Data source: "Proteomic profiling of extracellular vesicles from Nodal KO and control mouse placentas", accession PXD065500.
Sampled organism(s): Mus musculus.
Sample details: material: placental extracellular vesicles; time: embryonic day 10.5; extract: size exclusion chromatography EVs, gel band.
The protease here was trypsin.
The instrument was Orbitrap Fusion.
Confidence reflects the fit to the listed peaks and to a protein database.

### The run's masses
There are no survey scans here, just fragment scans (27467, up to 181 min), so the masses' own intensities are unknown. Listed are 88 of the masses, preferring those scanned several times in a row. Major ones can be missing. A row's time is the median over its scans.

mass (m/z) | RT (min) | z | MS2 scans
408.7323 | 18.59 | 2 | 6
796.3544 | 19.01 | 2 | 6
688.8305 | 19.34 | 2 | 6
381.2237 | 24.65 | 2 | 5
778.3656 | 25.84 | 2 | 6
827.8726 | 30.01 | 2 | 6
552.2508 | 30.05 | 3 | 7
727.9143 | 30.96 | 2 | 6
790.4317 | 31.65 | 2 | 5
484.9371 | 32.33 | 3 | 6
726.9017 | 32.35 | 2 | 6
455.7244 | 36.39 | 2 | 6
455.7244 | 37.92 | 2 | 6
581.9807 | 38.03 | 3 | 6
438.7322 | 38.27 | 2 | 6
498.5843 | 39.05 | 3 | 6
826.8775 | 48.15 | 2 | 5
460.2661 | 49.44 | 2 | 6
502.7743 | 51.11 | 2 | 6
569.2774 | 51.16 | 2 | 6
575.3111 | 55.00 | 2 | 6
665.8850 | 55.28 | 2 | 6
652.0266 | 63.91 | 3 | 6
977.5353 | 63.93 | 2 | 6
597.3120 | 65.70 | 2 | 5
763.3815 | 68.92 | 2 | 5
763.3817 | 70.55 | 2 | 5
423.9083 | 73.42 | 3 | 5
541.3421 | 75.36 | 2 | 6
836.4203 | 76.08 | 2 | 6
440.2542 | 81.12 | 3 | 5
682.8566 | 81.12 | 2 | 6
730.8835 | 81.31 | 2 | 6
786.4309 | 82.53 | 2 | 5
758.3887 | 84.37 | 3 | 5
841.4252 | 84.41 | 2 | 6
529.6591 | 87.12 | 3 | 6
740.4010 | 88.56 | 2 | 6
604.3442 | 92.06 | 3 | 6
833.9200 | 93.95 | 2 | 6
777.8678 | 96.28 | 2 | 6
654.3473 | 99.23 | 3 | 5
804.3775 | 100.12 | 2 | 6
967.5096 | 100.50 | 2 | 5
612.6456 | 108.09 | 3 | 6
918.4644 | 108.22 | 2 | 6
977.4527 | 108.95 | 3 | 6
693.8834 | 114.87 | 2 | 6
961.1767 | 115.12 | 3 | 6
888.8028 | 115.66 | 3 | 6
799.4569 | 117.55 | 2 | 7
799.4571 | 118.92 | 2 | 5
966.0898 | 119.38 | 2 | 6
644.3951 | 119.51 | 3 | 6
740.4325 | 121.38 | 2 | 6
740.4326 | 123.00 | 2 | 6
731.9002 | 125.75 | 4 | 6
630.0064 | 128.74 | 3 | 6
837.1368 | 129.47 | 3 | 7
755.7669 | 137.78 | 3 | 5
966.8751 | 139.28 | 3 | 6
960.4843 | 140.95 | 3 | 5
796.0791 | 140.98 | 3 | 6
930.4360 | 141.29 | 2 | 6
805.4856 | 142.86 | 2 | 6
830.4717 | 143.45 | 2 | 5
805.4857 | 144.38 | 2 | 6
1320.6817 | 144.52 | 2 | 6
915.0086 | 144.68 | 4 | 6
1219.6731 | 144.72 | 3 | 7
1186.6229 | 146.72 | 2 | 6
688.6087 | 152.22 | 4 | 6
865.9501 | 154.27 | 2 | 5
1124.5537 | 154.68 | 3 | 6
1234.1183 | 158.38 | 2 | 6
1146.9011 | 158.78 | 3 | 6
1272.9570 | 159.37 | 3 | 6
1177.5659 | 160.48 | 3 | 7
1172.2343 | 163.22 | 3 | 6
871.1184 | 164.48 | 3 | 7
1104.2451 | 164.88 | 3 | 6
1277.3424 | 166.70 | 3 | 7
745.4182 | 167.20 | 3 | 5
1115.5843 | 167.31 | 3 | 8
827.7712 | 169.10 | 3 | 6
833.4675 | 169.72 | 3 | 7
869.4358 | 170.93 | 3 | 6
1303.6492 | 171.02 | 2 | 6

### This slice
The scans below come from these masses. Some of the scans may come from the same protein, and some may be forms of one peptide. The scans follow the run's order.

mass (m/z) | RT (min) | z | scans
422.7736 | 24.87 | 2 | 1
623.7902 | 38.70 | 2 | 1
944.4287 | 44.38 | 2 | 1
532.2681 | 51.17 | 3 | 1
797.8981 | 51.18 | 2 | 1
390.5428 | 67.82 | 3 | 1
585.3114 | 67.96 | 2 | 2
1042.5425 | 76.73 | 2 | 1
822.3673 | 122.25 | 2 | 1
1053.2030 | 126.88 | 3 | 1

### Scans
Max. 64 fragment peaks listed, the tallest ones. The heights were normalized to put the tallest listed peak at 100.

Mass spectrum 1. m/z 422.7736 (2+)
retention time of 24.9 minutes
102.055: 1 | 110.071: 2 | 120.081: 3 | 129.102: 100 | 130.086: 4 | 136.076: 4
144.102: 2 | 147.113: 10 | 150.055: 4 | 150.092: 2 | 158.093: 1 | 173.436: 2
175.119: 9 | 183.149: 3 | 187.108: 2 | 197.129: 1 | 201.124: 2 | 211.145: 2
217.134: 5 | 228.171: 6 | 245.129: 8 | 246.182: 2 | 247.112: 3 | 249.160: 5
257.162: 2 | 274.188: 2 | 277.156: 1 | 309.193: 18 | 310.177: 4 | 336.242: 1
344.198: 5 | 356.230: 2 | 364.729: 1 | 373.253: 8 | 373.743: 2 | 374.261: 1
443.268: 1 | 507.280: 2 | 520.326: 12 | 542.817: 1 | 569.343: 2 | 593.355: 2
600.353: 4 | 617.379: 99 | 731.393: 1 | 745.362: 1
Fragment assignments:
175.119	y1 +R
274.188	y2 +V
520.326	y4 +FV
617.379	y5 +P
309.193	y5++
228.171	b2 +VK
158.093	y1-NH3
257.162	y2-NH3
356.230	y3-NH3
600.353	y5-NH3
364.729	y6-NH3++
211.145	b2-NH3
217.134	internal-PF-CO
245.129	internal-PF
344.198	internal-PFV
443.268	internal-PFVV
120.081	immonium F
Candidate: VKPFVVR (confidence 90%)
Source protein: Hypoxia up-regulated protein 1 (Hyou1, Q9JKR6)

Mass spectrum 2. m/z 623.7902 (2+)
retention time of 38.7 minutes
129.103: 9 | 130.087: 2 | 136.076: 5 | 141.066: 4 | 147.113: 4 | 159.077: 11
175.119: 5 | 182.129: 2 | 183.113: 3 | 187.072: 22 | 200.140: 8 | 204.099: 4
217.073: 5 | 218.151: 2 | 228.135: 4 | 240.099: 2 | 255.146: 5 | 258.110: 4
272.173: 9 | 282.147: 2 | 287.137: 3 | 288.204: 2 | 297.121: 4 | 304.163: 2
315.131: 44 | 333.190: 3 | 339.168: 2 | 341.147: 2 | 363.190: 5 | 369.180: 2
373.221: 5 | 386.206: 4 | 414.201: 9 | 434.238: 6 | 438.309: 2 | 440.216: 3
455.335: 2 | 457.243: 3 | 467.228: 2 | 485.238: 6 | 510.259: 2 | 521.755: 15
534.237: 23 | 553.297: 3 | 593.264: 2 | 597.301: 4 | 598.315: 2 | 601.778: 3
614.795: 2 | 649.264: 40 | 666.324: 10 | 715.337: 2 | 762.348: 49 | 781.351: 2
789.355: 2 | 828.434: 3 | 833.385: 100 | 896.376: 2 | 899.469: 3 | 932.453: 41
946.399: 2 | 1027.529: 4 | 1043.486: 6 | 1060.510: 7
Fragment assignments:
175.119	y1 +R
272.173	y2 +P
373.221	y3 +T
534.237	y4 +C[+58.0055]
649.264	y5 +D
762.348	y6 +L
833.385	y7 +A
932.453	y8 +V
1060.510	y9 +Q
187.072	b2 +GE
315.131	b3 +Q
414.201	b4 +V
485.238	b5 +A
598.315	b6 +L
255.146	y2-NH3
1043.486	y9-NH3
521.755	y9-H2O++
297.121	b3-H2O
467.228	b5-H2O
159.077	a2
287.137	a3
386.206	a4
457.243	a5
200.140	internal-QV-CO
228.135	internal-QV
240.099	internal-EQ-H2O
258.110	internal-EQ
Candidate: GEQVALDC[+58.0055]TPR (confidence 90%)
Source protein: Basal cell adhesion molecule (Bcam, Q9R069)

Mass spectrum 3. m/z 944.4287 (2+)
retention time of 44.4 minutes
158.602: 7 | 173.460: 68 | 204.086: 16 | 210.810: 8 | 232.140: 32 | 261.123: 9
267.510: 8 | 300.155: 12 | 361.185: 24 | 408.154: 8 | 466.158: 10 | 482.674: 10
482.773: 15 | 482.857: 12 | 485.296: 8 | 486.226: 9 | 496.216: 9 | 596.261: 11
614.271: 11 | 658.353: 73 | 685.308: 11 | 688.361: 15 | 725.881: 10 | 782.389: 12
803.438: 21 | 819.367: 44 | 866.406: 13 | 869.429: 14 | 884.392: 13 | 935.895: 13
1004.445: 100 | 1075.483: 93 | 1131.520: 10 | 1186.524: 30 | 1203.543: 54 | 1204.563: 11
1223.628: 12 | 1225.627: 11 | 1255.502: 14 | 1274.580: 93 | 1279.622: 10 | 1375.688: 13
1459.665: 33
Fragment assignments:
232.140	y2 +GR
361.185	y3 +E
658.353	y6 +PSL
819.367	y7 +C[+58.0055]
1004.445	y9 +GQ
1075.483	y10 +A
1203.543	y11 +Q
1274.580	y12 +A
1459.665	y14 +GQ
300.155	b3 +GLE
685.308	b7
1186.524	y11-NH3
866.406	b9-H2O
1204.563	y11 isotope
Candidate: GLEEGQAQAGQC[+58.0055]PSLEGR (confidence 90%)
Source protein: EMILIN-1 (Emilin1, Q99K41)

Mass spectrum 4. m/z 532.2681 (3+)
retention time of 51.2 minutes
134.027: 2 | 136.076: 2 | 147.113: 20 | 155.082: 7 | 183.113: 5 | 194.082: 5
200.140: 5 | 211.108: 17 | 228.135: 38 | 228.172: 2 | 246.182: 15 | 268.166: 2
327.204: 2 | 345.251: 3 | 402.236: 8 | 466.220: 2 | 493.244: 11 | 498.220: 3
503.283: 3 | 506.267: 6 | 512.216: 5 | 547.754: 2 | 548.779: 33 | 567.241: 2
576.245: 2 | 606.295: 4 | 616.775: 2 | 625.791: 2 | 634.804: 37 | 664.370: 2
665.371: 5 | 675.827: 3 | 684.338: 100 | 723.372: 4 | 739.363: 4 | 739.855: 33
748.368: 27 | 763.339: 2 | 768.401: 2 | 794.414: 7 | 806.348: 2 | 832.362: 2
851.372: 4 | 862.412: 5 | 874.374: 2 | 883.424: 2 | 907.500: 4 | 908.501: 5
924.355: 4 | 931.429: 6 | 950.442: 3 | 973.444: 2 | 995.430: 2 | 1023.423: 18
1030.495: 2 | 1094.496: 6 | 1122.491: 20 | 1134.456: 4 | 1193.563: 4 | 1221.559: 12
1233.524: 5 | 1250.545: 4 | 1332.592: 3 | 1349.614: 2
Fragment assignments:
147.113	y1 +K
246.182	y2 +V
345.251	y3 +V
506.267	y4 +C[+58.0055]
768.401	y6 +YV
883.424	y7 +D
548.779	y9++ +GR
606.295	y10++ +D
634.804	y11++ +G
684.338	y12++ +V
748.368	y13++ +Q
228.135	b2 +VQ
327.204	b3 +V
1250.545	b11
1349.614	b12 +V
228.172	y2-H2O
1193.563	y10-H2O
675.827	y12-NH3++
739.363	y13-H2O++
739.855	y13-NH3++
211.108	b2-NH3
973.444	b9-NH3
1233.524	b11-NH3
616.775	b11-H2O++
1332.592	b12-NH3
200.140	a2
136.076	immonium Y
Candidate: VQVGDGRDYVC[+58.0055]VVK (confidence 90%)
Source protein: Basal cell adhesion molecule (Bcam, Q9R069)

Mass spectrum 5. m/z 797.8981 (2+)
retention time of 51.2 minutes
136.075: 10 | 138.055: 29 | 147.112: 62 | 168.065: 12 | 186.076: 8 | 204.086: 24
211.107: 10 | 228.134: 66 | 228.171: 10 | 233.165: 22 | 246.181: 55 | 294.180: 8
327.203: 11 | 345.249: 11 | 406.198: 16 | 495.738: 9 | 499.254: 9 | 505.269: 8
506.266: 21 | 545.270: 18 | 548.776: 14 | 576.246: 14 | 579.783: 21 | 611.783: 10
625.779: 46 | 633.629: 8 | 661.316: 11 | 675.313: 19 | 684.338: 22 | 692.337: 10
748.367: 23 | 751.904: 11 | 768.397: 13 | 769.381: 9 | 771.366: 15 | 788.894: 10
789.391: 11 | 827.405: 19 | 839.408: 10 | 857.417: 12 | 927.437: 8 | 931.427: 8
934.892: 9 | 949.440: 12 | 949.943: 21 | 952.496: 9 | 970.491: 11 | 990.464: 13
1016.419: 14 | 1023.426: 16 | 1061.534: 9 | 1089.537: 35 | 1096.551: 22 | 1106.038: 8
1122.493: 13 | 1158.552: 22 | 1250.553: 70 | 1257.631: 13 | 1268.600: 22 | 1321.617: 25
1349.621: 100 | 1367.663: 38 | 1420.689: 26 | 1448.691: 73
The same neutral mass as scan 4, at another charge and at about the same time. The peaks in common include that scan's y1, y2, y3, y4, y6, y9++, y12++ and y13++.
Fragment assignments:
147.112	y1 +K
246.181	y2 +V
345.249	y3 +V
506.266	y4 +C[+58.0055]
768.397	y6 +YV
1096.551	y9 +GRD
548.776	y9++
1268.600	y11 +GD
1367.663	y12 +V
684.338	y12++
748.367	y13++ +Q
228.134	b2 +VQ
327.203	b3 +V
499.254	b5 +GD
827.405	b8 +GRD
990.464	b9 +Y
495.738	b9++
1089.537	b10 +V
545.270	b10++
1250.553	b11 +C[+58.0055]
625.779	b11++
1349.621	b12 +V
675.313	b12++
1448.691	b13 +V
228.171	y2-H2O
211.107	b2-NH3
1061.534	a10
1321.617	a12
1420.689	a13
788.894	parent-H2O++
789.391	parent-NH3++
136.075	immonium Y
Candidate: VQVGDGRDYVC[+58.0055]VVK (confidence 90%)
Source protein: Basal cell adhesion molecule (Bcam, Q9R069)

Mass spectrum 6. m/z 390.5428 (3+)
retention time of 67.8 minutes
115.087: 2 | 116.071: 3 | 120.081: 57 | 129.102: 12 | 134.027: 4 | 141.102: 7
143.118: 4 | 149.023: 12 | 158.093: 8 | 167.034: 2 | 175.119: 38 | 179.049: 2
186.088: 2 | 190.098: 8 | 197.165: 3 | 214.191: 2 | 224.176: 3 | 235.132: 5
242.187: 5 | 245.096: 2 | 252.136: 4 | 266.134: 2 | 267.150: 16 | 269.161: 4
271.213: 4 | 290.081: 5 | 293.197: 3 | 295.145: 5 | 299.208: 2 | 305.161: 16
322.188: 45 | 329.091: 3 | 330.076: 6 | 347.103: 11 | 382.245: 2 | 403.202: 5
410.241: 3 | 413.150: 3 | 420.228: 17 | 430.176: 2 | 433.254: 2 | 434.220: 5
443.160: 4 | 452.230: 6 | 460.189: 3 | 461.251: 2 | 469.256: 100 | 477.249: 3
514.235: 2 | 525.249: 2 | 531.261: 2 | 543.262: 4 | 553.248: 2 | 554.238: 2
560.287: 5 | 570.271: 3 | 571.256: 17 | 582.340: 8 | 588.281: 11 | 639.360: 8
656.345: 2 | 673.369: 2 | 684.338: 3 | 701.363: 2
Fragment assignments:
175.119	y1 +R
322.188	y2 +F
469.256	y3 +F
235.132	y3++
582.340	y4 +L
639.360	y5 +G
242.187	b2 +KL
403.202	b3 +C[+58.0055]
531.261	b4 +Q
266.134	b4++
588.281	b5 +G
701.363	b6 +L
158.093	y1-NH3
305.161	y2-NH3
452.230	y3-NH3
224.176	b2-H2O
514.235	b4-NH3
570.271	b5-H2O
571.256	b5-NH3
684.338	b6-NH3
214.191	a2
560.287	a5
673.369	a6
186.088	internal-QG
267.150	internal-FF-CO
290.081	internal-C[+58.0055]Q
295.145	internal-FF
347.103	internal-C[+58.0055]QG
460.189	internal-LC[+58.0055]QG
120.081	immonium F
Candidate: KLC[+58.0055]QGLFFR (confidence 90%)
Source protein: Hypoxia up-regulated protein 1 (Hyou1, Q9JKR6)

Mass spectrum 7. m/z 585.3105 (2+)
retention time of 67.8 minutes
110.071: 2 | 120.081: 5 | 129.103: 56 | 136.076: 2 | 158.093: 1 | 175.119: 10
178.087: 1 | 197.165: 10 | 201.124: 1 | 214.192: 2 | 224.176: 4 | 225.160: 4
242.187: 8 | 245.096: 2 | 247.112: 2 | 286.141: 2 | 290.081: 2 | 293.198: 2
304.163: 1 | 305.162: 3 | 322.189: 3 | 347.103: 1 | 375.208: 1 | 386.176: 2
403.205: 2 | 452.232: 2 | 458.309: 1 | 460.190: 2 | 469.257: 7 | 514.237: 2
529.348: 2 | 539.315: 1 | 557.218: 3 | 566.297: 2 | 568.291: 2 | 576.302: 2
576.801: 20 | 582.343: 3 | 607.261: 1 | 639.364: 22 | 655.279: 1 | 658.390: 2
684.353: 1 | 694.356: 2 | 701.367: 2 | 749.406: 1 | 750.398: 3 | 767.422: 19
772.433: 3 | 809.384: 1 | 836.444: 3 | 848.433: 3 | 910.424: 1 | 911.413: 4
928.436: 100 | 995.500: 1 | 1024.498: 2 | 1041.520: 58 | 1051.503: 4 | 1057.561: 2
The same neutral mass as scan 6, at another charge and at about the same time. Shared peaks include that scan's b2, b3, b6, y1, y2, y3, y4 and y5.
Fragment assignments:
175.119	y1 +R
322.189	y2 +F
469.257	y3 +F
582.343	y4 +L
639.364	y5 +G
767.422	y6 +Q
928.436	y7 +C[+58.0055]
1041.520	y8 +L
242.187	b2 +KL
403.205	b3 +C[+58.0055]
701.367	b6 +QGL
848.433	b7 +F
995.500	b8 +F
158.093	y1-NH3
305.162	y2-NH3
452.232	y3-NH3
750.398	y6-NH3
911.413	y7-NH3
1024.498	y8-NH3
224.176	b2-H2O
225.160	b2-NH3
386.176	b3-NH3
514.237	b4-NH3
214.192	a2
375.208	a3
576.302	parent-H2O++
576.801	parent-NH3++
290.081	internal-C[+58.0055]Q
347.103	internal-C[+58.0055]QG
460.190	internal-LC[+58.0055]QG
120.081	immonium F
Candidate: KLC[+58.0055]QGLFFR (confidence 90%)
Source protein: Hypoxia up-regulated protein 1 (Hyou1, Q9JKR6)

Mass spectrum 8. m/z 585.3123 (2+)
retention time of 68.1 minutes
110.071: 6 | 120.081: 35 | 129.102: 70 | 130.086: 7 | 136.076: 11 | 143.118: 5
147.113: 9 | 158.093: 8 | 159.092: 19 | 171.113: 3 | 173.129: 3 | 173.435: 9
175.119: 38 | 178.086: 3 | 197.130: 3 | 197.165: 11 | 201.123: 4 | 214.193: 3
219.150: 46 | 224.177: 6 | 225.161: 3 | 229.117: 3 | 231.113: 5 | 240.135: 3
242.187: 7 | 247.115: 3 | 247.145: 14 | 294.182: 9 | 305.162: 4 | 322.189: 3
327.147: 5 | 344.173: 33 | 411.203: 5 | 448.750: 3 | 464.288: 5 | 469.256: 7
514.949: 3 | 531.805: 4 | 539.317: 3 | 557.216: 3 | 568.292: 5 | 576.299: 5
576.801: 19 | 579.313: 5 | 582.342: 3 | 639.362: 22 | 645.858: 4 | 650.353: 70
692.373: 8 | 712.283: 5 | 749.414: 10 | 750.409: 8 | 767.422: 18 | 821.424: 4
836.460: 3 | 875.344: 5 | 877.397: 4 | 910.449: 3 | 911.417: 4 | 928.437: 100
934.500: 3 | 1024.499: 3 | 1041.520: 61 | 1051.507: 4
The same neutral mass as scan 6, at another charge and at about the same time. The peaks in common include that scan's b2, y1, y2, y3, y4 and y5.
Fragment assignments:
175.119	y1 +R
322.189	y2 +F
469.256	y3 +F
582.342	y4 +L
639.362	y5 +G
767.422	y6 +Q
928.437	y7 +C[+58.0055]
1041.520	y8 +L
242.187	b2 +KL
158.093	y1-NH3
305.162	y2-NH3
911.417	y7-NH3
1024.499	y8-NH3
224.177	b2-H2O
225.161	b2-NH3
214.193	a2
576.801	parent-NH3++
143.118	internal-GL-CO
171.113	internal-GL
120.081	immonium F
Candidate: KLC[+58.0055]QGLFFR (confidence 90%)
Source protein: Hypoxia up-regulated protein 1 (Hyou1, Q9JKR6)

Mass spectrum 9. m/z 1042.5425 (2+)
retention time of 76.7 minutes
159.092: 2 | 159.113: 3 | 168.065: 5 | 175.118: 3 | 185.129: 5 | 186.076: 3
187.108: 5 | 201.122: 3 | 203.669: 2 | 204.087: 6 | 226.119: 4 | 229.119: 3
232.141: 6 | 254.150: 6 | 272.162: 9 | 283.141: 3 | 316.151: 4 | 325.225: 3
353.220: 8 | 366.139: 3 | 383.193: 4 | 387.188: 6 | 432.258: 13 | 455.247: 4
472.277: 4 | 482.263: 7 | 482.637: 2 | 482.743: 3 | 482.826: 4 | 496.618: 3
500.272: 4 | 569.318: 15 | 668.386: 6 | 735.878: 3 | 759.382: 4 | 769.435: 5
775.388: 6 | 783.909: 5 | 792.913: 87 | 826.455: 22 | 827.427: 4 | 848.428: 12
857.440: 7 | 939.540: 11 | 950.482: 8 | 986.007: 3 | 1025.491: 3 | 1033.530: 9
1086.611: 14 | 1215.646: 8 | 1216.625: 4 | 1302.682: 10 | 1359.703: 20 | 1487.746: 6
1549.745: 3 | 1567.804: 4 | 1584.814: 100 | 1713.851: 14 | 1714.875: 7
Fragment assignments:
175.118	y1 +R
232.141	y2 +G
432.258	y4 +SL
569.318	y5 +H
668.386	y6 +V
769.435	y7 +T
826.455	y8 +G
939.540	y9 +L
1086.611	y10 +F
1215.646	y11 +E
1302.682	y12 +S
1359.703	y13 +G
1584.814	y15 +PQ
792.913	y15++
1713.851	y16 +E
857.440	y16++
950.482	y18++ +SV
986.007	y19++ +A
185.129	b2 +LA
272.162	b3 +S
500.272	b5 +VE
735.878	y14-NH3++
1567.804	y15-NH3
783.909	y15-H2O++
848.428	y16-H2O++
254.150	b3-H2O
353.220	b4-H2O
482.263	b5-H2O
472.277	a5
1033.530	parent-H2O++
159.113	internal-SV-CO
187.108	internal-SV
201.122	internal-TV
226.119	internal-PQ
229.119	internal-VE
283.141	internal-PQG
316.151	internal-SVE
387.188	internal-ASVE
1714.875	y16 isotope
Candidate: LASVEPQGSEFLGTVHSLGR (confidence 99%)
Source protein: Basal cell adhesion molecule (Bcam, Q9R069)

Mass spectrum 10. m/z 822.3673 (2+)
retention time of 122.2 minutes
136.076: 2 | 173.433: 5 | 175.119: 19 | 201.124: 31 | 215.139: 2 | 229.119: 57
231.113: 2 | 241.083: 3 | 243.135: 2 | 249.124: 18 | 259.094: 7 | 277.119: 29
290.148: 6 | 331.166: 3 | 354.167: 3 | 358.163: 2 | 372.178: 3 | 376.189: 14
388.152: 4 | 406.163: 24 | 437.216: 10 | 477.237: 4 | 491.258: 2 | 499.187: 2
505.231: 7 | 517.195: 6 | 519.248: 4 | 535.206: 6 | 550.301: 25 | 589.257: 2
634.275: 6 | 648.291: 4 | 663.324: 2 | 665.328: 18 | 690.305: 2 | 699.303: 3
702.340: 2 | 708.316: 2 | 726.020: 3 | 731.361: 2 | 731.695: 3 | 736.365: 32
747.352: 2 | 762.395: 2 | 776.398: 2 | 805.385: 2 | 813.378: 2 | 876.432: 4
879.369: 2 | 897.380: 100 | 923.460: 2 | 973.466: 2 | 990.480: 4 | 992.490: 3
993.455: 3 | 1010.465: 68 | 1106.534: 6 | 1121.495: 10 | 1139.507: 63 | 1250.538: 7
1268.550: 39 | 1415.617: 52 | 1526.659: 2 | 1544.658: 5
Fragment assignments:
175.119	y1 +R
290.148	y2 +D
437.216	y3 +F
550.301	y4 +L
665.328	y5 +D
736.365	y6 +A
897.380	y7 +C[+58.0055]
1010.465	y8 +L
1139.507	y9 +E
1268.550	y10 +E
1415.617	y11 +F
708.316	y11++
1544.658	y12 +E
229.119	b2 +VE
376.189	b3 +F
505.231	b4 +E
634.275	b5 +E
747.352	b6 +L
879.369	y7-H2O
1121.495	y9-H2O
1250.538	y10-H2O
699.303	y11-H2O++
1526.659	y12-H2O
201.124	a2
477.237	a4
215.139	internal-EL-CO
241.083	internal-EE-H2O
243.135	internal-EL
249.124	internal-EF-CO
259.094	internal-EE
277.119	internal-EF
354.167	internal-EEL-H2O
372.178	internal-EEL
388.152	internal-EFE-H2O
406.163	internal-EFE
519.248	internal-FEEL
535.206	internal-EFEE
Candidate: VEFEELC[+58.0055]ADLFDR (confidence 90%)
Source protein: Hypoxia up-regulated protein 1 (Hyou1, Q9JKR6)

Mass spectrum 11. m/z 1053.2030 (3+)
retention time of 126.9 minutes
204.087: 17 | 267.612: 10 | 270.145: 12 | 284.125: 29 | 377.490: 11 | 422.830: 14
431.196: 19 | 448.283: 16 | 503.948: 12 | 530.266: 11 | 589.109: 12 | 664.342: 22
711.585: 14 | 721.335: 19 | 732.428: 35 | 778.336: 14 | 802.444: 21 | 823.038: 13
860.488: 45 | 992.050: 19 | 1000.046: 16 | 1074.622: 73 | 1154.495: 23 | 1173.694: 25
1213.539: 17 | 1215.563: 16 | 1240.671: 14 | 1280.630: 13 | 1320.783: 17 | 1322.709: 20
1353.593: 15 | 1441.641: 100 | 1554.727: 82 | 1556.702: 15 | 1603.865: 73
Fragment assignments:
448.283	y4
732.428	y7 +ANV
860.488	y8 +Q
1074.622	y10 +TL
1173.694	y11 +V
1320.783	y12 +F
1603.865	y15 +PAD
802.444	y15++
664.342	b6
1213.539	b11
1441.641	b13 +ID
721.335	b13++
1554.727	b14 +I
270.145	b3-H2O
284.125	internal-PAD
431.196	internal-PADF
530.266	internal-PADFV
Candidate: SSIYGRPGAC[+58.0055]YIDIPADFVTLQANVTSIK (confidence 90%)
Source protein: 2-hydroxyacyl-CoA lyase 1 (Hacl1, Q9QXE0)

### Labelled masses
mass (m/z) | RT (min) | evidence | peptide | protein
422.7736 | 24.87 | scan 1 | VKPFVVR | Hyou1
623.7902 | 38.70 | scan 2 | GEQVALDC[+58.0055]TPR | Bcam
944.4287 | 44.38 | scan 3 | GLEEGQAQAGQC[+58.0055]PSLEGR | Emilin1
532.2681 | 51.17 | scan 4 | VQVGDGRDYVC[+58.0055]VVK | Bcam
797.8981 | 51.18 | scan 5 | VQVGDGRDYVC[+58.0055]VVK | Bcam
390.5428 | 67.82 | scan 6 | KLC[+58.0055]QGLFFR | Hyou1
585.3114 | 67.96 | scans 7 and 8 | KLC[+58.0055]QGLFFR | Hyou1
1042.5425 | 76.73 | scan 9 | LASVEPQGSEFLGTVHSLGR | Bcam
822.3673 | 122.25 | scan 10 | VEFEELC[+58.0055]ADLFDR | Hyou1
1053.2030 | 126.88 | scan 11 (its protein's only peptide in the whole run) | SSIYGRPGAC[+58.0055]YIDIPADFVTLQANVTSIK | Hacl1 (rests on one peptide)

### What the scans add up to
- Scans 1, 6, 7, 8 and 10: 3 peptides of Hypoxia up-regulated protein 1 (Hyou1, Q9JKR6). These scans cover residues 346-358, 432-438 and 803-811 of its 999 residues.
- Scans 2, 4, 5 and 9: 3 peptides of Basal cell adhesion molecule (Bcam, Q9R069). These scans cover residues 40-50, 72-91 and 108-121 of its 622 residues.